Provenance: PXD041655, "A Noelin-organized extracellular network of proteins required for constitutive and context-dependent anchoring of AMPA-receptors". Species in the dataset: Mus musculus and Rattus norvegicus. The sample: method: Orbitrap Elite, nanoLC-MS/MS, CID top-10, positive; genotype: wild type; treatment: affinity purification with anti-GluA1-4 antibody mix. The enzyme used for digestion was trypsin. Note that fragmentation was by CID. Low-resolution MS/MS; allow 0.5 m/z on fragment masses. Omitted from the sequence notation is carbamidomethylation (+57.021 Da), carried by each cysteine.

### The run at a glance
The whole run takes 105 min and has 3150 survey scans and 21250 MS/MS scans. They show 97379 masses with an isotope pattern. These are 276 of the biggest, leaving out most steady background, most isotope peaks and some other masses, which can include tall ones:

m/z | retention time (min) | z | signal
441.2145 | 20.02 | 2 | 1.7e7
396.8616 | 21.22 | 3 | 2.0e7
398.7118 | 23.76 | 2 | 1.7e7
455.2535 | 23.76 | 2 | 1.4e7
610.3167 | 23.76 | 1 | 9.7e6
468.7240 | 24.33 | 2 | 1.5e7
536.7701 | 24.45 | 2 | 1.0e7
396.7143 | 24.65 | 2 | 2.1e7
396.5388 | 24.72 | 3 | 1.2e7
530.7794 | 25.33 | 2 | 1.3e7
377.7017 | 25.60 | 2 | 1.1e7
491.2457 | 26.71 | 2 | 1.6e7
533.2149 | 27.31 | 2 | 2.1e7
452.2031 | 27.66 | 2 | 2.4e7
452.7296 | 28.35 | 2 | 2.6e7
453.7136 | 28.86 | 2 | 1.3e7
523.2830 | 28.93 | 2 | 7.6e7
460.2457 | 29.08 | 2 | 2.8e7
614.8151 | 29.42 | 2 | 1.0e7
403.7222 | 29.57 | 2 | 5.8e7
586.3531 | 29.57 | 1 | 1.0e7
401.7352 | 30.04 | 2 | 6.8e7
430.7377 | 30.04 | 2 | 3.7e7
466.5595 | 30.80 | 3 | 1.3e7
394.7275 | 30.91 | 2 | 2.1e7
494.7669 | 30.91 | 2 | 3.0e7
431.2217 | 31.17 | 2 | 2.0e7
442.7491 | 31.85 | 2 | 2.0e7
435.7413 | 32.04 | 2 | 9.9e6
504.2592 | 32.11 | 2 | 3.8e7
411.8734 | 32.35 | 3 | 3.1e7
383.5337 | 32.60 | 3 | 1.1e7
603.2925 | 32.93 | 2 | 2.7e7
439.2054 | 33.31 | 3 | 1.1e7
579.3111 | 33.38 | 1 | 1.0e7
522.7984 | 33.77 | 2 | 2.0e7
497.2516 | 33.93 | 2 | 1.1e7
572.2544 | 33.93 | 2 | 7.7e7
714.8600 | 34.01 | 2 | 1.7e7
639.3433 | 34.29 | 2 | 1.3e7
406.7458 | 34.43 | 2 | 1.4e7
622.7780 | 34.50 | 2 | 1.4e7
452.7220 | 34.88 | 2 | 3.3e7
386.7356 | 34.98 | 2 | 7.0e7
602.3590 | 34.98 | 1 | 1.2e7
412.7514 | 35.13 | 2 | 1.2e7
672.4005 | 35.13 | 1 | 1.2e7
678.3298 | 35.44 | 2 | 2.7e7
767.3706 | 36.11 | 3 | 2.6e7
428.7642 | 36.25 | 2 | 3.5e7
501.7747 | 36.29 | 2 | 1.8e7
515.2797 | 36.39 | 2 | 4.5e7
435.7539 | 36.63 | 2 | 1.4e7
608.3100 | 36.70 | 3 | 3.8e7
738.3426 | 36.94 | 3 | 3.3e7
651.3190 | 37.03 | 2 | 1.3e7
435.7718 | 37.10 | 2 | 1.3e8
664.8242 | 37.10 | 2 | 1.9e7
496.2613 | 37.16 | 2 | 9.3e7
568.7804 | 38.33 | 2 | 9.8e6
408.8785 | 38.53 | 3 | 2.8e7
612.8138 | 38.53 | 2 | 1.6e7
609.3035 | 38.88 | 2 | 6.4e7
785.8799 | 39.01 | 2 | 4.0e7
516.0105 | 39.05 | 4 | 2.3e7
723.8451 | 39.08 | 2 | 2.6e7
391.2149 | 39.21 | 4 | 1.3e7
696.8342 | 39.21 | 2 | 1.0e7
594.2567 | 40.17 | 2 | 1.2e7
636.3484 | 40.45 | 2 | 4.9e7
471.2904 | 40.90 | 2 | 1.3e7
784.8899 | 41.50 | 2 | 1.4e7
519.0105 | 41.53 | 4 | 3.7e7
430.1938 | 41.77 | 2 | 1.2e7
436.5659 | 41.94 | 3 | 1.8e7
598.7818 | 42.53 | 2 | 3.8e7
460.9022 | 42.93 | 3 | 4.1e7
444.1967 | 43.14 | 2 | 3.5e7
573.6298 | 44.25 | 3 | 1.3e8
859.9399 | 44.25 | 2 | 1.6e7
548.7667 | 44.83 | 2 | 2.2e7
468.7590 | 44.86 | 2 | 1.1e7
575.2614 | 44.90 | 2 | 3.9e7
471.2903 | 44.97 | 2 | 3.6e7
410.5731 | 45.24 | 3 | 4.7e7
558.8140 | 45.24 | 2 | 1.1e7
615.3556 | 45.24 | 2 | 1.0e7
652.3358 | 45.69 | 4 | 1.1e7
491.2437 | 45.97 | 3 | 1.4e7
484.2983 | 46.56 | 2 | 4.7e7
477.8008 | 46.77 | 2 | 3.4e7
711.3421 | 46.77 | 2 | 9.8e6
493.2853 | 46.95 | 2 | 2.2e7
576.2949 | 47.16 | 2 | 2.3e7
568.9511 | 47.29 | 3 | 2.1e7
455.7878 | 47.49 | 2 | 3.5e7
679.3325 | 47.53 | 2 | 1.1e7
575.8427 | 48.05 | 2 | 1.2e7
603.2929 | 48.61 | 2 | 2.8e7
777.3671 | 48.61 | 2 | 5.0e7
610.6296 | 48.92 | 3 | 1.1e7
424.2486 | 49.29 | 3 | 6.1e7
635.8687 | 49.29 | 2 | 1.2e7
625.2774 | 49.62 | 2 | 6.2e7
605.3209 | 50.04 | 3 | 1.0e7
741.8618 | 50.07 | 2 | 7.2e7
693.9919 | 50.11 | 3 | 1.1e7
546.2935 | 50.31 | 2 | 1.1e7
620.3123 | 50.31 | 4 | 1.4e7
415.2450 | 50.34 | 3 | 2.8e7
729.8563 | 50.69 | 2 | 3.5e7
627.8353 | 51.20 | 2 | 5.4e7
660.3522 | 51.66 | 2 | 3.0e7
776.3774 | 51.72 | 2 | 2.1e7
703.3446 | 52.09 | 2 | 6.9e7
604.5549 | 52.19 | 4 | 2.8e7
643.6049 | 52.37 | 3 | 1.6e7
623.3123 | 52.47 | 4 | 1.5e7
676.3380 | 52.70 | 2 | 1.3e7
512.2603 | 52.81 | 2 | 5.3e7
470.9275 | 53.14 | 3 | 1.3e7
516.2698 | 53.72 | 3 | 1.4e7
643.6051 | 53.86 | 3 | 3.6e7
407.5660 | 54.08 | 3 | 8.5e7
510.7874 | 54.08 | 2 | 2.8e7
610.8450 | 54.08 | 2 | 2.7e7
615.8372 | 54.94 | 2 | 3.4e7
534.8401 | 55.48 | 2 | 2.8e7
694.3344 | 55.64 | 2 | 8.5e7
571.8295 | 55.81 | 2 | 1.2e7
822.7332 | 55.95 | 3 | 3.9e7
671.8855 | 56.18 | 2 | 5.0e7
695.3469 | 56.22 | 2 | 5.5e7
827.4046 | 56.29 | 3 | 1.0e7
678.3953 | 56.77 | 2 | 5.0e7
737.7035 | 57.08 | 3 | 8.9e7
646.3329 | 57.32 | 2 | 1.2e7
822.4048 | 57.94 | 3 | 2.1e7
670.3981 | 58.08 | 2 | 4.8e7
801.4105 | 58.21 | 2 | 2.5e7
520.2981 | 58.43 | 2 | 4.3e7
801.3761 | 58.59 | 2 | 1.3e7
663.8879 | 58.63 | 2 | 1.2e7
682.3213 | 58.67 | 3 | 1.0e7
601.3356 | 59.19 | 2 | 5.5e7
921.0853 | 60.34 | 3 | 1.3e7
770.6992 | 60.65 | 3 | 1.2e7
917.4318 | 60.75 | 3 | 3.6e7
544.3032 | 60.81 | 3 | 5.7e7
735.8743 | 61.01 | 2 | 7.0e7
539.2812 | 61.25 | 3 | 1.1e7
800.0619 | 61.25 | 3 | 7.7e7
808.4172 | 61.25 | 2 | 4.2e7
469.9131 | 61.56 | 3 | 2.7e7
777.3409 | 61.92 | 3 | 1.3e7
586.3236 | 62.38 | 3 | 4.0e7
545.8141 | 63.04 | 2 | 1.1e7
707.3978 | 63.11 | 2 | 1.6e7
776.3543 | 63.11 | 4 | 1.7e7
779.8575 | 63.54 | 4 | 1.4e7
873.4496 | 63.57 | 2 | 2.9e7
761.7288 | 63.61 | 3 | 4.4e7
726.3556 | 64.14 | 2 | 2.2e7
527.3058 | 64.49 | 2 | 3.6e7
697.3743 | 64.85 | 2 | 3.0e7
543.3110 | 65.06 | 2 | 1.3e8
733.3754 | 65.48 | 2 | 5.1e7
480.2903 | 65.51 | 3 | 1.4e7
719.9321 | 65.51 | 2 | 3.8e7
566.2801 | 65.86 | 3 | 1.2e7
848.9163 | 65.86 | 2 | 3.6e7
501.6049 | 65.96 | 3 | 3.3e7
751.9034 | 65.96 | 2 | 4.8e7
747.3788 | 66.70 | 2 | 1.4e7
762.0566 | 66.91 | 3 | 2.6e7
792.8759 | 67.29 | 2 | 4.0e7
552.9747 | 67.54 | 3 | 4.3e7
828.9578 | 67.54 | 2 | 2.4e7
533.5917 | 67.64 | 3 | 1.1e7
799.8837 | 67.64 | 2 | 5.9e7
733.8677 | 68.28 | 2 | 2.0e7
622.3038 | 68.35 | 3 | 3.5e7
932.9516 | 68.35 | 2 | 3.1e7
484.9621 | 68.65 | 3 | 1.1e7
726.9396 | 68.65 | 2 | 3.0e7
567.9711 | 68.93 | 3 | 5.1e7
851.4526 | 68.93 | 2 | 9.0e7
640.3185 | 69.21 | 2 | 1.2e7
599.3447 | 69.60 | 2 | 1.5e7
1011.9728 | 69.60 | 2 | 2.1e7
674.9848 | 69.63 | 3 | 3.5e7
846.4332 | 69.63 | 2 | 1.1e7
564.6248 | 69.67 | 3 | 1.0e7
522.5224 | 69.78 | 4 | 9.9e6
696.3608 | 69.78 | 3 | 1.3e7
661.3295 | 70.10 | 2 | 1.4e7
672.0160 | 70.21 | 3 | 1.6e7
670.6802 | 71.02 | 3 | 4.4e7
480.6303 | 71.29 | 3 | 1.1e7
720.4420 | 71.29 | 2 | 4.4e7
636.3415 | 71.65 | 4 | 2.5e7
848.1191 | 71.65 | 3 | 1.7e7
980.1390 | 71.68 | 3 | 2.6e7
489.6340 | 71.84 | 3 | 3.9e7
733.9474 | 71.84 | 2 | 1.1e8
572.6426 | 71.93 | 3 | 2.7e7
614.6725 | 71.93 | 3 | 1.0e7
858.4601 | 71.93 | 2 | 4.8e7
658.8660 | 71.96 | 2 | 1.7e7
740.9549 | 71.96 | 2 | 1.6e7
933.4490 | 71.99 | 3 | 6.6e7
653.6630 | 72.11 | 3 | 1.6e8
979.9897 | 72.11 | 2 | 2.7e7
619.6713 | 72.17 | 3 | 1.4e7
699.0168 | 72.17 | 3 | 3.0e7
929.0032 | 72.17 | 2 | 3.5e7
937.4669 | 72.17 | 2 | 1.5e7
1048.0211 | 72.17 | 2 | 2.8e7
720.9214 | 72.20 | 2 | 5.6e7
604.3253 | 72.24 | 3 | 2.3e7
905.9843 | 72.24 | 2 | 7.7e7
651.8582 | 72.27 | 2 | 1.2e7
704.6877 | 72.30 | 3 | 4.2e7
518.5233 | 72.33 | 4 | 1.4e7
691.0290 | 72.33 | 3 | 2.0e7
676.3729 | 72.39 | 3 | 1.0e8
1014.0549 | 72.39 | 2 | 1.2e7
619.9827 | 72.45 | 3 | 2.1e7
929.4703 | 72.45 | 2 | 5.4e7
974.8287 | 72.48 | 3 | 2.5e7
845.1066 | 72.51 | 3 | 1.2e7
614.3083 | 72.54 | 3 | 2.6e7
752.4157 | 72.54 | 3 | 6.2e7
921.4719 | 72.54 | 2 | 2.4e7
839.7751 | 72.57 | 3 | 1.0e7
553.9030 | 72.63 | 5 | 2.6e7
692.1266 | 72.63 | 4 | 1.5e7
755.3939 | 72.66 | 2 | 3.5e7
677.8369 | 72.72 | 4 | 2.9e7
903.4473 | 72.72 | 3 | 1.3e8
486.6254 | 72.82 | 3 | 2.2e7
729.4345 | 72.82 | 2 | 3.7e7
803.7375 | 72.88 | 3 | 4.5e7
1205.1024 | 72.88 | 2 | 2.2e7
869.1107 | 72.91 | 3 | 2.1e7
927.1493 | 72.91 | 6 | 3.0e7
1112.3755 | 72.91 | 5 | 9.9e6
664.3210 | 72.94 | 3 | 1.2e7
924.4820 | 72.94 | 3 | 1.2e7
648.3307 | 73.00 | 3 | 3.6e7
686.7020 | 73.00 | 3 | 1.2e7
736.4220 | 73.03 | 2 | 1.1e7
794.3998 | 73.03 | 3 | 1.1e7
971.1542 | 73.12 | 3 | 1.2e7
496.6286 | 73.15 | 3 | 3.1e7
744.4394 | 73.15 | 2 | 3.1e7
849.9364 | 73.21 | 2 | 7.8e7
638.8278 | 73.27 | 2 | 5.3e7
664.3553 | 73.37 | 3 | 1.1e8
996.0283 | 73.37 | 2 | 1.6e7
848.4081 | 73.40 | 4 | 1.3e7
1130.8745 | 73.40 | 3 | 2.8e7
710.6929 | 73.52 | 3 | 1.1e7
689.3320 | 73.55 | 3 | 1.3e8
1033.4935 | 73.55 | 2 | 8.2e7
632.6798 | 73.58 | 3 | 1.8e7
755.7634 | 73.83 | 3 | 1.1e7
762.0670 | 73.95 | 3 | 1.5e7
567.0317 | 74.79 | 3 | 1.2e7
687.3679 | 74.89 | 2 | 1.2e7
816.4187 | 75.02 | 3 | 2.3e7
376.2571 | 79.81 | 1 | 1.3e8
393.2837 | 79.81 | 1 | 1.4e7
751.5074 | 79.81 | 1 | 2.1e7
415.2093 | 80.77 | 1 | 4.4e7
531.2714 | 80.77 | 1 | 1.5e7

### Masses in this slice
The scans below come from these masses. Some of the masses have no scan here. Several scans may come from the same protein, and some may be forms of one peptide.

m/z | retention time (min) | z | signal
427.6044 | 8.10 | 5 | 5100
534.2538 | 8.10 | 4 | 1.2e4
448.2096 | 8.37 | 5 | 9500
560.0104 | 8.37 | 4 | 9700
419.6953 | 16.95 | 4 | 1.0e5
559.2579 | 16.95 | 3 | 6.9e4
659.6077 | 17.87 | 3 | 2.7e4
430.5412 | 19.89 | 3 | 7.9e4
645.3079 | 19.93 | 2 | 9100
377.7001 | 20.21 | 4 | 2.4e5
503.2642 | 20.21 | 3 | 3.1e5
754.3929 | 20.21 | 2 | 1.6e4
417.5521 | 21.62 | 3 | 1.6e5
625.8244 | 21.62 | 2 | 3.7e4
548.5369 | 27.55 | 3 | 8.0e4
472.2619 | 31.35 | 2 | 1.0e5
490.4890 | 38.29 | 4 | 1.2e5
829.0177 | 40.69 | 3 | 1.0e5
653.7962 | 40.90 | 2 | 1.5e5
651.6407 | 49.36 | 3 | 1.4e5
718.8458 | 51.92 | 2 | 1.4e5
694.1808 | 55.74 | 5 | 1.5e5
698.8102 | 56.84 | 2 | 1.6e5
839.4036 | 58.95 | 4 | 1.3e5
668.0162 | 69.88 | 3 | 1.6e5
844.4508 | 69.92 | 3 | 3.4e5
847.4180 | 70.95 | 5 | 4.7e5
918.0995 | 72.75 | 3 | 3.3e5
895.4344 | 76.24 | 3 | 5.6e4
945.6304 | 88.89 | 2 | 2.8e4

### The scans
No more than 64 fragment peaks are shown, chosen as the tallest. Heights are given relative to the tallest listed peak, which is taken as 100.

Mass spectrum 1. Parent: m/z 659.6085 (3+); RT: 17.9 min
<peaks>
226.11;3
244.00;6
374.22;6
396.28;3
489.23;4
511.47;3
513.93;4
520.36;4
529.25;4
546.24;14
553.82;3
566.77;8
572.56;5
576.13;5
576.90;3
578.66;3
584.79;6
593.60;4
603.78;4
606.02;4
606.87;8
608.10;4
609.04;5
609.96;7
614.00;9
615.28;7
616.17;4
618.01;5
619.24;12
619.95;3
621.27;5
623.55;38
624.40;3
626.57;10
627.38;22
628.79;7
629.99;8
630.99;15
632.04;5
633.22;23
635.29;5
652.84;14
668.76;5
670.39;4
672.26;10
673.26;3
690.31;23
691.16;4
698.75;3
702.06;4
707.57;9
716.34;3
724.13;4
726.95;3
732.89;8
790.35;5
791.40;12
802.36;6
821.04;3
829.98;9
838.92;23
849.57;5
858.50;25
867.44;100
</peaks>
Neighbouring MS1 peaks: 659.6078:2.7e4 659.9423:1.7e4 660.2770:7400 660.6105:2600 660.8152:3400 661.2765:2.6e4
Peak annotations:
374.22 y4
489.23 y5
546.24 y6
633.22 y7
690.31 y8
791.40 y9
732.89 y15^2
790.35 y16^2
838.92 y17^2
867.44 y18^2
244.00 b2
672.26 y8-18
858.50 y18-18^2
226.11 b2-18
691.16 y8 M+1
Candidate peptides:
- DQGPDGDRDTETGSGDAAGR	firm
From: Anoctamin-8 (Ano8, Q6PB70)

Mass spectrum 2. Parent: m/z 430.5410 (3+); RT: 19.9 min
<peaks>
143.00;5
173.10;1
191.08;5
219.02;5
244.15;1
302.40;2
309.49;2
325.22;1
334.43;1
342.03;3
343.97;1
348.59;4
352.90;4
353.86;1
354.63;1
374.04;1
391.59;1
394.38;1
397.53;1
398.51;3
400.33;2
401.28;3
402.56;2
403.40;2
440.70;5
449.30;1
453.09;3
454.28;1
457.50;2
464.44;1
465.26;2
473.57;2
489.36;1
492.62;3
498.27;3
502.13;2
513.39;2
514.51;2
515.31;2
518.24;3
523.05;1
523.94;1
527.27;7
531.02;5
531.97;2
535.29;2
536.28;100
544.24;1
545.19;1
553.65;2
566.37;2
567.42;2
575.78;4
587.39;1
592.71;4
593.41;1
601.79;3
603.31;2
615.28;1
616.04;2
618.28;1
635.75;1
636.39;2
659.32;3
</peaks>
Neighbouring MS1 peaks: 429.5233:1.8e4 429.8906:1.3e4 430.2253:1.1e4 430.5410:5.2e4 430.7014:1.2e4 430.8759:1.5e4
Peak annotations:
659.32 y7
536.28 y11^2
601.79 y12^2
219.02 b2
401.28 y4-17
498.27 y5-17
191.08 a2
Candidate peptides:
- SMSSTHGSPSALK	firm
From: a variant or close relative of Centrosomal protein of 170 kDa (Cep170, Q6A065)

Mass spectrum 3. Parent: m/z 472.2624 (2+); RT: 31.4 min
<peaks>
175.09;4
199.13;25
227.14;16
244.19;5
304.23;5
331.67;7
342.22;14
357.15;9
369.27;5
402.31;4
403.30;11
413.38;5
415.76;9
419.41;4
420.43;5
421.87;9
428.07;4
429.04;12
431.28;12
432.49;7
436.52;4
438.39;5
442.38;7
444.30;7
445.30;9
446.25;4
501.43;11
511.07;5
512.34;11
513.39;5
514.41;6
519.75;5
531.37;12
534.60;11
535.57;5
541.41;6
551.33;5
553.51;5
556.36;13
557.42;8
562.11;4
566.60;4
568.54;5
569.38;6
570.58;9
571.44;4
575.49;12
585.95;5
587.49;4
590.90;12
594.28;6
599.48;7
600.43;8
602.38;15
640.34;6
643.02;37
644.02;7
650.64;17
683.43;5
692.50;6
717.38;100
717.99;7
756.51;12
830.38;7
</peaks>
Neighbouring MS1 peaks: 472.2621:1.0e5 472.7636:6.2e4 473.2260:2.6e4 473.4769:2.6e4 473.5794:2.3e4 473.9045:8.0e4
Peak annotations:
175.09 y1
304.23 y2
403.30 y3
531.37 y4
602.38 y5
717.38 y6
830.38 y7
415.76 y7^2
227.14 b2
342.22 b3
413.38 b4
541.41 b5
640.34 b6
199.13 a2
Candidate peptides:
- LLDAQVER	firm
From: Isoform 4 of Ras/Rap GTPase-activating protein SynGAP (Syngap1, Q9QUH6-4, Rattus norvegicus)

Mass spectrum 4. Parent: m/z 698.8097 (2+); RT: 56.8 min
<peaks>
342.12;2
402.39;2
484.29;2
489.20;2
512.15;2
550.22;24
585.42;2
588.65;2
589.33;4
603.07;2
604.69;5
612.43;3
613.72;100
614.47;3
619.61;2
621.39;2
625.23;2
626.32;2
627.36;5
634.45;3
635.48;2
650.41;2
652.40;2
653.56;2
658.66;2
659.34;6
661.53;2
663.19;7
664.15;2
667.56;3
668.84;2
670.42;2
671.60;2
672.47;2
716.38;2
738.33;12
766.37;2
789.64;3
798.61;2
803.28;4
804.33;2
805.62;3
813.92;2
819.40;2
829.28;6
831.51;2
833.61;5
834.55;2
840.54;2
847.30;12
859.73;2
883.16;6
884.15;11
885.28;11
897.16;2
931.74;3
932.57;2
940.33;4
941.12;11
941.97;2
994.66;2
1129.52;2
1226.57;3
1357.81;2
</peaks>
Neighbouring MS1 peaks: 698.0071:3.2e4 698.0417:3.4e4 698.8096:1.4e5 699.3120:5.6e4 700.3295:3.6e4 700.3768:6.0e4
Peak annotations:
550.22 y4
738.33 y6
885.28 y7
1226.57 y10
613.72 y10^2
512.15 b5
659.34 b6
847.30 b8
663.19 y5-18
829.28 b8-18
664.15 y5-18 M+1
Candidate peptides:
- GLPDEFGMPYDR	firm
From: Protein shisa-6 (Shisa6, Q3UH99)

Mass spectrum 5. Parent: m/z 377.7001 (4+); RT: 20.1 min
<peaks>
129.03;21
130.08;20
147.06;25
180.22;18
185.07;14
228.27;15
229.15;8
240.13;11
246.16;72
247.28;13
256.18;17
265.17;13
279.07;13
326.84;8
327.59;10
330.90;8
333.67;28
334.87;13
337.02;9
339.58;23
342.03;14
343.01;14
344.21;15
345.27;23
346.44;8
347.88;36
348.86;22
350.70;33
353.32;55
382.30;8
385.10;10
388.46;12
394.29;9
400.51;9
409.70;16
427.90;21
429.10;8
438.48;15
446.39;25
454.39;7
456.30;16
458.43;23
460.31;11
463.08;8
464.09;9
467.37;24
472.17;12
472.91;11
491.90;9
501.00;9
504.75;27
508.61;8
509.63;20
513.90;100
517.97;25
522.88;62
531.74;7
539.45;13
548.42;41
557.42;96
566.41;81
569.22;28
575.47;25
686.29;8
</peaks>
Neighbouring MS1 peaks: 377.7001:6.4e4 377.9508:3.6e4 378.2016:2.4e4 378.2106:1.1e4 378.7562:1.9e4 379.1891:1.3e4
Peak annotations:
147.06 y1
246.16 y2
446.39 y4
467.37 y8^2
517.97 y9^2
345.27 b3
531.74 b9^2
228.27 y2-18
456.30 b4-18
557.42 b5-18
686.29 b6-18
522.88 b9-18^2
566.41 b10-18^2
575.47 b10^2 or b5
Candidate peptides:
- EKSETEKETSLVK	firm
From: Centrosomal protein of 170 kDa (Cep170, Q6A065)

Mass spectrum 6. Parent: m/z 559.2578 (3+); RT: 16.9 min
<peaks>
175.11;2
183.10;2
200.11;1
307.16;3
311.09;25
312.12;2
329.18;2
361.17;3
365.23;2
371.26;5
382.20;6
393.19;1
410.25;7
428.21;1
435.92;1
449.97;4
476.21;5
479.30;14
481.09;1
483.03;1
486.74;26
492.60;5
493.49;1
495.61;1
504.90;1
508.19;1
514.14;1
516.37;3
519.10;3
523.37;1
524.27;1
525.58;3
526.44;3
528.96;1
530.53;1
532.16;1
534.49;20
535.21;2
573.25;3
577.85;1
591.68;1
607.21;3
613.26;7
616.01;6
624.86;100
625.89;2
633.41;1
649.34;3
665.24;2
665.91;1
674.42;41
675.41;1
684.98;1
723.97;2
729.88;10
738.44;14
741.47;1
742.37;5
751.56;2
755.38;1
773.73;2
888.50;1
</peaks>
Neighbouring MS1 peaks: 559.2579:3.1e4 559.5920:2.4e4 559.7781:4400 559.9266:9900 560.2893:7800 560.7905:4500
Peak annotations:
361.17 y3
476.21 y4
613.26 y5
307.16 y5^2
371.26 y6^2
479.30 y8^2
624.86 y10^2
674.42 y11^2
738.44 y12^2
751.56 b13^2
534.49 y9-18^2
486.74 y12-18^3
311.09 b3-18
410.25 b4-18
573.25 b5-18
649.34 b11-18^2
742.37 b13-18^2
Candidate peptides:
- EAQVYQSEKHDADR	firm
From: Centrosomal protein of 170 kDa (Cep170, Q6A065)

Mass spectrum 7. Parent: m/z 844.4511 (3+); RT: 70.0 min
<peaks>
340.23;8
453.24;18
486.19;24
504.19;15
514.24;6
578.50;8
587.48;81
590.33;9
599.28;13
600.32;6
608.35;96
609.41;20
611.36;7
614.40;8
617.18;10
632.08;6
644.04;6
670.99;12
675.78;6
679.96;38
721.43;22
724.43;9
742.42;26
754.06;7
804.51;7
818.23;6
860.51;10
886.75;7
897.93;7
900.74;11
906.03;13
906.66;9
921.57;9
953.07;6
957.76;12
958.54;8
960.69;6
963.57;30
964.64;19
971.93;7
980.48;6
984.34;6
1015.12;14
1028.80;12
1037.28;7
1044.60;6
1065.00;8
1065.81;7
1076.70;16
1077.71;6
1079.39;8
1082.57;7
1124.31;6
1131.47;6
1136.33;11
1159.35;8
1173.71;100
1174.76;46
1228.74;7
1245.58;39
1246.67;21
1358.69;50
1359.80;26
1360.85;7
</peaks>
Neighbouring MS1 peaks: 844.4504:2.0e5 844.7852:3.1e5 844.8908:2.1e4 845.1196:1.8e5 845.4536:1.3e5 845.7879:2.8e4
Peak annotations:
608.35 y5
721.43 y6
963.57 y8
1076.70 y9
1173.71 y10
587.48 y10^2
644.04 y11^2
900.74 y16^2
504.19 b5
617.18 b6
860.51 b8
1044.60 b10
1131.47 b11
1245.58 b12
1358.69 b13
679.96 b13^2
906.03 b17^2
1136.33 b21^2
590.33 y5-18
486.19 b5-18
599.28 b6-18
614.40 b12-18^2
670.99 b13-18^2 or y18-18^3
609.41 y5 M+1
964.64 y8 M+1
1077.71 y9 M+1
1174.76 y10 M+1
1246.67 b12 M+1
1359.80 b13 M+1
Candidate peptides:
- (pyro)-QGSFTIDKPSSNIPIELIPHINK	firm
From: Centrosomal protein of 170 kDa (Cep170, Q6A065)

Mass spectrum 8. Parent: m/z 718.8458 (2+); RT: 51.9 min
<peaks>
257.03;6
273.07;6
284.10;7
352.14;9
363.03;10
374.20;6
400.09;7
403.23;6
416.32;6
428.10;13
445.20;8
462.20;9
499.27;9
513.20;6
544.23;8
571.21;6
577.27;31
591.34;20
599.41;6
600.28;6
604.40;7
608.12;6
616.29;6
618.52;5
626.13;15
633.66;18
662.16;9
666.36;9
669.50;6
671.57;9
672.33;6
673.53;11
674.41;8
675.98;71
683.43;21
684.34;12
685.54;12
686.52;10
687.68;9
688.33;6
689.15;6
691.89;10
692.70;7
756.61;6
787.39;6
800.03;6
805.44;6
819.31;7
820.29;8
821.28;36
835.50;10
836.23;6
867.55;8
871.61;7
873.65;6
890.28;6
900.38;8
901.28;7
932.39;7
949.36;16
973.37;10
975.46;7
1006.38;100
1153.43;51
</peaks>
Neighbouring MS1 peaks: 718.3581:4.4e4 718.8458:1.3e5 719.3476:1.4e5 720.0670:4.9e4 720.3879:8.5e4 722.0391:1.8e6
Peak annotations:
363.03 y3
462.20 y4
577.27 y5
821.28 y7
949.36 y8
1006.38 y9
1153.43 y10
633.66 y11^2
662.16 y12^2
284.10 b3
616.29 b6
975.46 b9
445.20 y4-17
688.33 y6-18
932.39 y8-17
599.41 b6-17
403.23 a4
Candidate peptides:
- IGIFGQDEDVTS(fo)K	tentative
- IGIFGQDEDVT(fo)SK	speculative
Too few site-determining ions to place the modification firmly.
From: Sarcoplasmic/endoplasmic reticulum calcium ATPase 2 (Atp2a2, O55143)

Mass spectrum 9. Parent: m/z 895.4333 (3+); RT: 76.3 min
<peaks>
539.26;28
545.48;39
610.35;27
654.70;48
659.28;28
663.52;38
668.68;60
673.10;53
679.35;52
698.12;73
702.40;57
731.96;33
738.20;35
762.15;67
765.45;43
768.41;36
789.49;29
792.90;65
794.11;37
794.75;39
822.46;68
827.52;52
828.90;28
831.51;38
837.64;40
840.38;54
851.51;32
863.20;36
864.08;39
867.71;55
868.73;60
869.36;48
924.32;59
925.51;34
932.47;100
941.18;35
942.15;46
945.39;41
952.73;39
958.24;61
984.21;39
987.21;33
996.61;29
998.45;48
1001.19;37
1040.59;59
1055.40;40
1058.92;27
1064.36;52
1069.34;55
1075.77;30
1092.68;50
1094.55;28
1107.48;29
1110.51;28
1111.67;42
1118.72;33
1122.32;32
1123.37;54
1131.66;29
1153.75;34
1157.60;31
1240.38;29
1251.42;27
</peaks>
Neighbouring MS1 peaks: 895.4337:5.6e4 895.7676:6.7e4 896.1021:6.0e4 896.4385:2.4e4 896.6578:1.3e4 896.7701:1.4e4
Peak annotations: -
Candidate peptides: unknown

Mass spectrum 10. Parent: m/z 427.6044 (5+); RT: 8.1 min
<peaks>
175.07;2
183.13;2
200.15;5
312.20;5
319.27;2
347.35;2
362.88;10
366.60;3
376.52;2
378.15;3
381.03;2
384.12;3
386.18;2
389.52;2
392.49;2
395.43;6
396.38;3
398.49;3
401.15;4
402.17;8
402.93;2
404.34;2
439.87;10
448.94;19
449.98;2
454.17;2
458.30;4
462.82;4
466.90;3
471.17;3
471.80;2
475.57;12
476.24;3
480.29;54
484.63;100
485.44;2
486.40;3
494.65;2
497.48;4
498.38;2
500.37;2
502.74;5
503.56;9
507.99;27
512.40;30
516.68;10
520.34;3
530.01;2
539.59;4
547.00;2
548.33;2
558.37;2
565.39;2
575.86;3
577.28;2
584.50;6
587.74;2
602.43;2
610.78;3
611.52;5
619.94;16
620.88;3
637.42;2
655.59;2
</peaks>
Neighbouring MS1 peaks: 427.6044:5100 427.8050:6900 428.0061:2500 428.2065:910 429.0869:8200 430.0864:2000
Peak annotations:
312.20 y2
637.42 y5
362.88 y6^2
448.94 y8^2
484.63 y9^2
200.15 b2
619.94 b11^2
475.57 y9-18^2 or y9-17^2
Candidate peptides:
- AQSTEKHQEQAATSSTHHR	firm
From: Centrosomal protein of 170 kDa (Cep170, Q6A065)

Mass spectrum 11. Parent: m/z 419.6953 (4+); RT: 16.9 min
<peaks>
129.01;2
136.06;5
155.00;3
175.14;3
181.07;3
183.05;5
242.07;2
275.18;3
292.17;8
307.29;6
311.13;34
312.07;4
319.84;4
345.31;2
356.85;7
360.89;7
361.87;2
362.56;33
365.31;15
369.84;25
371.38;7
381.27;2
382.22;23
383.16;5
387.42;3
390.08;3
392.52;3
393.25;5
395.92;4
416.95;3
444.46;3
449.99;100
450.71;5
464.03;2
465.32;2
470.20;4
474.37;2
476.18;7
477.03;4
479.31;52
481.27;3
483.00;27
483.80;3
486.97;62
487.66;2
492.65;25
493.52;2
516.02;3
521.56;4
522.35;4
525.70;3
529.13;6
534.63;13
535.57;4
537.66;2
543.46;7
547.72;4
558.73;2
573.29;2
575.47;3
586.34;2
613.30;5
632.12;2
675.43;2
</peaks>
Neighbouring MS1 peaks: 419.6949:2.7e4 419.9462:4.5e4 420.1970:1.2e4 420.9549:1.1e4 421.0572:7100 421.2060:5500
Same neutral mass as scan 6, at another charge and at about the same time. Recurring here: scan 6's y4, y5 and y8^2.
Peak annotations:
175.14 y1
476.18 y4
613.30 y5
479.31 y8^2
362.56 y9^3
449.99 y11^3
492.65 y12^3
311.13 b3-18
534.63 y9-18^2 or y9-17^2
136.06 Y immonium
Candidate peptides:
- EAQVYQSEKHDADR	firm
From: Centrosomal protein of 170 kDa (Cep170, Q6A065)

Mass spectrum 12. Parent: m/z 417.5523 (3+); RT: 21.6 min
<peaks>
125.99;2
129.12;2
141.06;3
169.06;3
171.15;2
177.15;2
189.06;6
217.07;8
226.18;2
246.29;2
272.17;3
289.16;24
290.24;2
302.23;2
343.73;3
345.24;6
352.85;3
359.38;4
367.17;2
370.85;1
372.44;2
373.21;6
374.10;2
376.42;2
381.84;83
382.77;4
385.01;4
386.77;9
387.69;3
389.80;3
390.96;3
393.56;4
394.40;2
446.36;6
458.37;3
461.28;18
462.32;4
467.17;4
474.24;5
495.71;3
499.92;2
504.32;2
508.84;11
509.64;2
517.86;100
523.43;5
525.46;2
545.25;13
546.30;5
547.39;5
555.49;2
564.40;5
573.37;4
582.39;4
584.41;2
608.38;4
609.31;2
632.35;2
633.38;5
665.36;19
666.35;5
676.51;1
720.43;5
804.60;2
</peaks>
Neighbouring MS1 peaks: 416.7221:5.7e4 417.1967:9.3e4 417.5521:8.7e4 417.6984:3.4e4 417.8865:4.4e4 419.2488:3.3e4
Peak annotations:
359.38 y3
446.36 y4
547.39 y5
517.86 y9^2
582.39 y10^2
217.07 b2
352.85 b6^2
508.84 y9-18^2
189.06 a2
Candidate peptides:
- SETEKETSLVK	firm
From: Centrosomal protein of 170 kDa (Cep170, Q6A065)

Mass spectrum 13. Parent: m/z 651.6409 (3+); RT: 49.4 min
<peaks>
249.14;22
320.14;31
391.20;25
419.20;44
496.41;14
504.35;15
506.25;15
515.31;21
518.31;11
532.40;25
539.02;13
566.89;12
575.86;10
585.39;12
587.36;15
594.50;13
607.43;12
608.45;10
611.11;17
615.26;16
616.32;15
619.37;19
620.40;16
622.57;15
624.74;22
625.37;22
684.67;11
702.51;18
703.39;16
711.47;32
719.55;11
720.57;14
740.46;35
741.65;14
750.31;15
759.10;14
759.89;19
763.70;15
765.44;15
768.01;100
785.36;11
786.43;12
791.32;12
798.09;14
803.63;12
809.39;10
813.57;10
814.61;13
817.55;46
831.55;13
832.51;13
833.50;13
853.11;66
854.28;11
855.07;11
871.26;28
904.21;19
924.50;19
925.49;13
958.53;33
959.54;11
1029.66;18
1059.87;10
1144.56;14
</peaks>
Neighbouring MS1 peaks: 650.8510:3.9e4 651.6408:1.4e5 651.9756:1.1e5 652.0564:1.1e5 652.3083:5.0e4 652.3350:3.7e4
Peak annotations:
496.41 y4
625.37 y5
740.46 y6
958.53 y8
1029.66 y9
1144.56 y10
711.47 y12^2
768.01 y13^2
817.55 y14^2
853.11 y15^2
249.14 b2
320.14 b3
419.20 b4
809.39 b7
924.50 b8
798.09 b14^2
904.21 b16^2
504.35 a5
515.31 y9^2 or b5-17
607.43 b11^2 or y5-18
741.65 y6 M+1
925.49 b8 M+1
959.54 y8 M+1
Candidate peptides:
- (pyro)-QHAVINYDASMDEHLVK	firm
From: Centrosomal protein of 170 kDa (Cep170, Q6A065)

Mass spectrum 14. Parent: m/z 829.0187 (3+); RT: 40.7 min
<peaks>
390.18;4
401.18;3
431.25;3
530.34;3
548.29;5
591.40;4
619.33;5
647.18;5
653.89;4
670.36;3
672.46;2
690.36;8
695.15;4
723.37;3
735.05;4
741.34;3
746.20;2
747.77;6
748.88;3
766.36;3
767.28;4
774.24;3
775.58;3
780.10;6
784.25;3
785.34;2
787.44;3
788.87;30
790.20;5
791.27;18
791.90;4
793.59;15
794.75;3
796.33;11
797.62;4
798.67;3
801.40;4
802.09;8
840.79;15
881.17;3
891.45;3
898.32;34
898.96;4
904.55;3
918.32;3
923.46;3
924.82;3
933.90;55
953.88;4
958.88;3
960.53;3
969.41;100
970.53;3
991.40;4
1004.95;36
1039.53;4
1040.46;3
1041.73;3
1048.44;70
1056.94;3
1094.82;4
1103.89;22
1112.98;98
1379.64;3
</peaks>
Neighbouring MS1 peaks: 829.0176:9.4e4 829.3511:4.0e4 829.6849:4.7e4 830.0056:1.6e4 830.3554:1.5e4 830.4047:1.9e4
Peak annotations:
431.25 y4
891.45 y8
1379.64 y12
747.77 y13^2
791.27 y14^2
840.79 y15^2
898.32 y16^2
933.90 y17^2
969.41 y18^2
1004.95 y19^2
1048.44 y20^2
1112.98 y21^2
390.18 b3
548.29 b5
619.33 b6
690.36 b7
904.55 b9
991.40 b10
1103.89 y21-18^2
530.34 b5-18
787.44 b8-18
788.87 b15-18^2
Candidate peptides:
- FLESAAADVSDEDEDEDTDGRAK	firm
From: Striatin (Strn, O55106)

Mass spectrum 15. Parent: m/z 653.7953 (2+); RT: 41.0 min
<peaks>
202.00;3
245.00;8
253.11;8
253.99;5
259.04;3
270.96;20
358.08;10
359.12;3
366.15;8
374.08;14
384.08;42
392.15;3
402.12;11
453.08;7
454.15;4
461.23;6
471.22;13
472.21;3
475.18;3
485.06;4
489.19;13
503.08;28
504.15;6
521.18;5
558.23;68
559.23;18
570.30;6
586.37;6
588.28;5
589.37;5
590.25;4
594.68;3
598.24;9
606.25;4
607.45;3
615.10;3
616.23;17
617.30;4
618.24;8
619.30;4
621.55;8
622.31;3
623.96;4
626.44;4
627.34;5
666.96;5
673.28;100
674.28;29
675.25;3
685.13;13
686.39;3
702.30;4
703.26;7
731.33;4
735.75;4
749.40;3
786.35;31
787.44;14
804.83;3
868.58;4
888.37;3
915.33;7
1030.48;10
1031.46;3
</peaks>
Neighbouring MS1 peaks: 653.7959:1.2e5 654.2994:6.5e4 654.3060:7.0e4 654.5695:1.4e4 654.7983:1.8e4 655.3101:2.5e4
Peak annotations:
461.23 y4
558.23 y5
673.28 y6
786.35 y7
1030.48 y9
392.15 b3
521.18 b4
259.04 b2-18
503.08 b4-18
616.23 b5-18
731.33 b6-18
606.25 a5
374.08 b3-18 or y3
559.23 y5 M+1
617.30 b5-18 M+1
674.28 y6 M+1
787.44 y7 M+1
1031.46 y9 M+1
Candidate peptides:
- EFDELS(fo)PSAQR	tentative
From: Sarcoplasmic/endoplasmic reticulum calcium ATPase 2 (Atp2a2, O55143), if the peptide is right

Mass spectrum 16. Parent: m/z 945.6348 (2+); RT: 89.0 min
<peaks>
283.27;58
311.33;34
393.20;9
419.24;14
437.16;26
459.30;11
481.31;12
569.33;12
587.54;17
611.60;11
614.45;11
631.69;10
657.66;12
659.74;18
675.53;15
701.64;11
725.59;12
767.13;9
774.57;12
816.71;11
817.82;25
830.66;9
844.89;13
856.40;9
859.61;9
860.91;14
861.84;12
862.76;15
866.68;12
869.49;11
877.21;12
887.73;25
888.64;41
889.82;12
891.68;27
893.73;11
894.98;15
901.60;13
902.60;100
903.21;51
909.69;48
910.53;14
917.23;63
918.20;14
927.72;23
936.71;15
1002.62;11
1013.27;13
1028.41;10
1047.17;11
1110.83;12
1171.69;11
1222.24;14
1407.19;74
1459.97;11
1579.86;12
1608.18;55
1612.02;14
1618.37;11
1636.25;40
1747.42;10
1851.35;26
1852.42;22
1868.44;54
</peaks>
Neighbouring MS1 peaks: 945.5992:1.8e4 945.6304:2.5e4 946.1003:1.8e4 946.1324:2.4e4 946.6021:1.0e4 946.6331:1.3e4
Peak annotations: -
Candidate peptides: unassigned

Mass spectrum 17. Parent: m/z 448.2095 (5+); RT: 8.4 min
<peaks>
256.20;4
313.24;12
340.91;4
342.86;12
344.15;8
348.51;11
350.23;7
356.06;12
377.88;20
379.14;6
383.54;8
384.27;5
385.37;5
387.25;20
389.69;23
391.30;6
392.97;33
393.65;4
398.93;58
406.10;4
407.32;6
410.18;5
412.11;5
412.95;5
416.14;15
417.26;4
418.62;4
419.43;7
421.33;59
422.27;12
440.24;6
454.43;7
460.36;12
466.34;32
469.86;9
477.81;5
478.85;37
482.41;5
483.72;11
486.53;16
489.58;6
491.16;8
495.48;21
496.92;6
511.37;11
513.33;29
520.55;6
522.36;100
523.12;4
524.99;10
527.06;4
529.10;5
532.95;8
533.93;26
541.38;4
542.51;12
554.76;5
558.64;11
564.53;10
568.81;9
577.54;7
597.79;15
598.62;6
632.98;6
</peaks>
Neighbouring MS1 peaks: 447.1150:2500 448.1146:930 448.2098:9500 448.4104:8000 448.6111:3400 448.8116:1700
Peak annotations:
440.24 y4
511.37 y5
377.88 y7^2
421.33 y8^2
478.85 y9^2
522.36 y10^2
541.38 b5
533.93 b10^2
597.79 b11^2
398.93 b11^3
466.34 b13^3
Candidate peptides:
- LKGNKHDDGTQSDSENAGAHR	firm
From: Centrosomal protein of 170 kDa (Cep170, Q6A065)

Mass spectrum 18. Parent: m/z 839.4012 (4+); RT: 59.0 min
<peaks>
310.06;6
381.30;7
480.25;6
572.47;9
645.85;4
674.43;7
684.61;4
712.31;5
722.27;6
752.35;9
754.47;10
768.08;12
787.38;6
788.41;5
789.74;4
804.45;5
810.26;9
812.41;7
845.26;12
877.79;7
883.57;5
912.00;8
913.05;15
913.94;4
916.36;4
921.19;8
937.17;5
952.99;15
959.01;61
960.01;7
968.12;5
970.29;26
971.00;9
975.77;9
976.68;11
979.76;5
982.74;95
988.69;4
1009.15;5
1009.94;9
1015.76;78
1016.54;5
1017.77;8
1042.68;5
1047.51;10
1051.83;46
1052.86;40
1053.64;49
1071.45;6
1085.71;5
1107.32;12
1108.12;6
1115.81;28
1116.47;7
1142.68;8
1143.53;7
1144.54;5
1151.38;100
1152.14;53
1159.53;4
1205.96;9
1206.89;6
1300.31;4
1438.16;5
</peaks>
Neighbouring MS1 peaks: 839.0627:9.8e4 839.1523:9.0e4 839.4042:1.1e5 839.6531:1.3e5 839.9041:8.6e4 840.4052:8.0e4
Peak annotations:
712.31 y6
970.29 y8
1071.45 y9
754.47 y13^2
912.00 y16^2
982.74 y26^3
1015.76 y27^3
1053.64 y28^3
310.06 b3
480.25 b5
1142.68 b21^2
381.30 a4
1009.94 y27-18^3 or y18-17^2
Candidate peptides:
- VPLVAPEDLRDDVIEN(deam)APTTHTEEYSGEEK	fair
- VPLVAPEDLRDDVIENAPTTHTEEYSGEEK via the M+1 peak	speculative
Deamidation and a 13C precursor both add about 1 Da.
From: Protein arginine N-methyltransferase 5 (Prmt5, A0A0R4J049)

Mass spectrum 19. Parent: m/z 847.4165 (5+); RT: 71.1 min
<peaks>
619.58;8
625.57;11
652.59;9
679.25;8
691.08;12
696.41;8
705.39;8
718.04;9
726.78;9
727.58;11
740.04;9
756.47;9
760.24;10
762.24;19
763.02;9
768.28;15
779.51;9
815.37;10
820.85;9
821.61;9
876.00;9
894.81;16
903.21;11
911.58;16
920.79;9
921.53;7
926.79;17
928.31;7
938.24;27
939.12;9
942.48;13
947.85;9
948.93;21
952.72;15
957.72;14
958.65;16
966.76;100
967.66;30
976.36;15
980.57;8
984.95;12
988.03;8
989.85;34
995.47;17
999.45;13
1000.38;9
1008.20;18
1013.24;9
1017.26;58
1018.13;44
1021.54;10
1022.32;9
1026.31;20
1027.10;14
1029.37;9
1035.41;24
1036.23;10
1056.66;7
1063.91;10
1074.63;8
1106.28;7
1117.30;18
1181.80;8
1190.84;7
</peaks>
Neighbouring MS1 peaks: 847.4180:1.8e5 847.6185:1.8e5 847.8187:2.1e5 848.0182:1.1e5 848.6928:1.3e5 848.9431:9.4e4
Peak annotations:
1056.66 y9
966.76 y18^2
1017.26 y19^2
1117.30 y21^2
1190.84 y22^2
705.39 b12^2
Candidate peptides:
- MFILDKVEGDTCSLNEFSITGSTYAPIGEVQKDDKPVK via the M+1 peak	fair
From: Sarcoplasmic/endoplasmic reticulum calcium ATPase 2 (Atp2a2, O55143), if the peptide is right

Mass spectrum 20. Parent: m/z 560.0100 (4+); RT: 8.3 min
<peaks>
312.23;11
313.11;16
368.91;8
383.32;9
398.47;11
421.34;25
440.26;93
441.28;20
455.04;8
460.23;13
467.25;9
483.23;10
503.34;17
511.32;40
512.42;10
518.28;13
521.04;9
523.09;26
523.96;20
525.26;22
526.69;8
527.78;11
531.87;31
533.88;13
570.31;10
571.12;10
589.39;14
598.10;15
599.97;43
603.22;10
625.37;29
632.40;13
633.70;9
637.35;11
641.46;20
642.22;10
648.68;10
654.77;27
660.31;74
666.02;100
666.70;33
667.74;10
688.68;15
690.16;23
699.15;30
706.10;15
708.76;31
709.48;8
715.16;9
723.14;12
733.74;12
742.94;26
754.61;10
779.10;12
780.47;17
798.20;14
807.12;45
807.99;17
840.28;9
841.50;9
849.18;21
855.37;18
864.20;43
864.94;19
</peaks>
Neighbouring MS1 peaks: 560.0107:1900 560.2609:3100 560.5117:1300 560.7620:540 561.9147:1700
Same neutral mass as scan 17, in a different charge state and at about the same time. Recurring here: that scan's b10^2, b11^2, y4 and y5.
Peak annotations:
312.23 y2
383.32 y3
440.26 y4
511.32 y5
625.37 y6
723.14 y14^2
780.47 y15^2
849.18 y16^2
708.76 y20^3
533.88 b10^2
598.10 b11^2
641.46 b12^2
699.15 b13^2
807.12 b15^2
864.20 b16^2
599.97 b17^3
441.28 y4 M+1
512.42 y5 M+1
Candidate peptides:
- LKGNKHDDGTQSDSENAGAHR	firm
From: Centrosomal protein of 170 kDa (Cep170, Q6A065)

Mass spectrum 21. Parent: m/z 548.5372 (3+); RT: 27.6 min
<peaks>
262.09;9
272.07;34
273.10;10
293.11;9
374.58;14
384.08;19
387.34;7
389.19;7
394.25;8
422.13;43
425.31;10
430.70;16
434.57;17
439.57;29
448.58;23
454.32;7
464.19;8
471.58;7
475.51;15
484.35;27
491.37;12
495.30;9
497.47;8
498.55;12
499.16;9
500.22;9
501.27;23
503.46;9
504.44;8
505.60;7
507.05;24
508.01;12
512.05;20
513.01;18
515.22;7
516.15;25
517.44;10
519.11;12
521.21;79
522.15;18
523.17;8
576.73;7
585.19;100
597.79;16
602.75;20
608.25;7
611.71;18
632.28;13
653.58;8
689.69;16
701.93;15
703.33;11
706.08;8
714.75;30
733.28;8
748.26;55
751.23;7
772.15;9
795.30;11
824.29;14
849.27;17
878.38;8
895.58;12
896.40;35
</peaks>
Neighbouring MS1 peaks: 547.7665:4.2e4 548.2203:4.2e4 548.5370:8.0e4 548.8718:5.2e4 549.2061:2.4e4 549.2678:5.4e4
Peak annotations:
262.09 y2
422.13 y3
585.19 y4
293.11 y4^2
748.26 y5
374.58 y5^2
849.27 y6
425.31 y6^2
795.30 b6
896.40 b7
448.58 b7^2
611.71 b9^2
389.19 b6-18^2
521.21 b8-18^2
Candidate peptides:
- SCHSCYTYYCSR	firm
From: Apical junction component 1 homolog (Ajm1, A2AJA9)

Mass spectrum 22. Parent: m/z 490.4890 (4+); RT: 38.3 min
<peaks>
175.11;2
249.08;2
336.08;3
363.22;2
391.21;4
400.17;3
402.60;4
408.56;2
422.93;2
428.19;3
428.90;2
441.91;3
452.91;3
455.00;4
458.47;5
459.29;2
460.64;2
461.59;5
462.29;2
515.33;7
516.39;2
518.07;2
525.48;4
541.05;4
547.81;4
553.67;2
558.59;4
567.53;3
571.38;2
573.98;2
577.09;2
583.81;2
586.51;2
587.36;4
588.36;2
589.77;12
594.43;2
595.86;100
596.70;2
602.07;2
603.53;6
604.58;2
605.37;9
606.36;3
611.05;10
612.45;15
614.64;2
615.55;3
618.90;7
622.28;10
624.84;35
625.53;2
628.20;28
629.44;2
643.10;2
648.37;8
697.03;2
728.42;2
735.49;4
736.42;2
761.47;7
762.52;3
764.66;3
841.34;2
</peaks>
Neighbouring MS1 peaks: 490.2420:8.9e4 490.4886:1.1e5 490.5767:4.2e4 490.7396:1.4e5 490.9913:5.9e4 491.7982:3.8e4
Peak annotations:
391.21 y3
605.37 y5
595.86 y16^3
624.84 y17^3
175.11 b2
612.45 b12^2
587.36 y5-18
589.77 y10^2 or y16-18^3
588.36 y5-18 M+1
606.36 y5 M+1
Candidate peptides:
- SSGSLGHRPSQEMDVMLK	firm
From: Centrosomal protein of 170 kDa (Cep170, Q6A065)

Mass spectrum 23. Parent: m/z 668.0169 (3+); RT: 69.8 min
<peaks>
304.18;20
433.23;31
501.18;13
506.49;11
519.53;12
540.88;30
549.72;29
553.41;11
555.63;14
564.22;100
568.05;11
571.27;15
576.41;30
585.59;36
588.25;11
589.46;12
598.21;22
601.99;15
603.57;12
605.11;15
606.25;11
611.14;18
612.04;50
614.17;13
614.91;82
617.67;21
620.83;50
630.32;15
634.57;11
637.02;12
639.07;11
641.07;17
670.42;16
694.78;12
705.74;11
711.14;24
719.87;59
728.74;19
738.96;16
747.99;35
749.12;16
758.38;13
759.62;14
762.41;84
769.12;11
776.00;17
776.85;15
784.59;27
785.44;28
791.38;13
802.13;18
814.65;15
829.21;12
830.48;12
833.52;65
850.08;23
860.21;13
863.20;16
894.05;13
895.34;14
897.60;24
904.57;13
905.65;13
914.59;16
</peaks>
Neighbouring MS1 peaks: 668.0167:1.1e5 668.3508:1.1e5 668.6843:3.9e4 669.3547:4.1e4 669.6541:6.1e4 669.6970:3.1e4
Peak annotations:
304.18 y2
433.23 y3
564.22 y4
762.41 y6
833.52 y7
904.57 y8
553.41 y10^2
860.21 y15^2
784.59 b7
897.60 b8
506.49 b9^2
585.59 b11^2
620.83 b12^2
670.42 b13^2
719.87 b14^2
785.44 b15^2
850.08 b16^2
914.59 b17^2
540.88 b10-18^2
Candidate peptides:
- GLIKDWALNSAAVVMEER	firm
From: Centrosomal protein of 170 kDa (Cep170, Q6A065)

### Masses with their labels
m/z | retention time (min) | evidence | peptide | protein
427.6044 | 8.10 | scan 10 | AQSTEKHQEQAATSSTHHR | Cep170
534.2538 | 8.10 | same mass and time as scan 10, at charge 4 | AQSTEKHQEQAATSSTHHR | Cep170
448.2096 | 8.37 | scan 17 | LKGNKHDDGTQSDSENAGAHR | Cep170
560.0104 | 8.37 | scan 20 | LKGNKHDDGTQSDSENAGAHR | Cep170
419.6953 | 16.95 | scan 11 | EAQVYQSEKHDADR | Cep170
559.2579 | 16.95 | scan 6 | EAQVYQSEKHDADR | Cep170
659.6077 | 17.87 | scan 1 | DQGPDGDRDTETGSGDAAGR | Ano8
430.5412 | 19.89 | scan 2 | SMSSTHGSPSALK | a variant or close relative of Cep170
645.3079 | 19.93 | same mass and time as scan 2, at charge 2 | SMSSTHGSPSALK | a variant or close relative of Cep170
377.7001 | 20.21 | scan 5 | EKSETEKETSLVK | Cep170
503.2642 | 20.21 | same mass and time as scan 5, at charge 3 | EKSETEKETSLVK | Cep170
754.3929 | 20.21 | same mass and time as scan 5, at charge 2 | EKSETEKETSLVK | Cep170
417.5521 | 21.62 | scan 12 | SETEKETSLVK | Cep170
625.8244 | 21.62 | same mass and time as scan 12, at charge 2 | SETEKETSLVK | Cep170
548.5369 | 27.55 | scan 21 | SCHSCYTYYCSR | Ajm1
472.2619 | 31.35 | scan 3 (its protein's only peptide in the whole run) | LLDAQVER | Syngap1 (rests on one peptide)
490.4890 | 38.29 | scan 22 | SSGSLGHRPSQEMDVMLK | Cep170
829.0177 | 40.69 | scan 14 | FLESAAADVSDEDEDEDTDGRAK | Strn
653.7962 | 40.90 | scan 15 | EFDELS(fo)PSAQR (uncertain) | Atp2a2, if the peptide is right
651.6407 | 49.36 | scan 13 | (pyro)-QHAVINYDASMDEHLVK | Cep170
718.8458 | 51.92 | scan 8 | IGIFGQDEDVTS(fo)K (site uncertain) | Atp2a2
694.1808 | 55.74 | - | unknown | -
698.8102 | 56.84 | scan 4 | GLPDEFGMPYDR | Shisa6
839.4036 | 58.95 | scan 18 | VPLVAPEDLRDDVIEN(deam)APTTHTEEYSGEEK (uncertain) | Prmt5
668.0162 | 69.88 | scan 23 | GLIKDWALNSAAVVMEER | Cep170
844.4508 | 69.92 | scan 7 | (pyro)-QGSFTIDKPSSNIPIELIPHINK | Cep170
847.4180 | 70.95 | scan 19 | MFILDKVEGDTCSLNEFSITGSTYAPIGEVQKDDKPVK via the M+1 peak (uncertain) | Atp2a2, if the peptide is right
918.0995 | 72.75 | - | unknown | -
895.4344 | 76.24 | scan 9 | unknown | -
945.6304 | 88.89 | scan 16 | unknown | -

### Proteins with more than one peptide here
- Scans 2, 5, 6, 7, 10, 11, 12, 13, 17, 20, 22 and 23: 10 peptides of Centrosomal protein of 170 kDa (Cep170, Q6A065) or of its close relatives.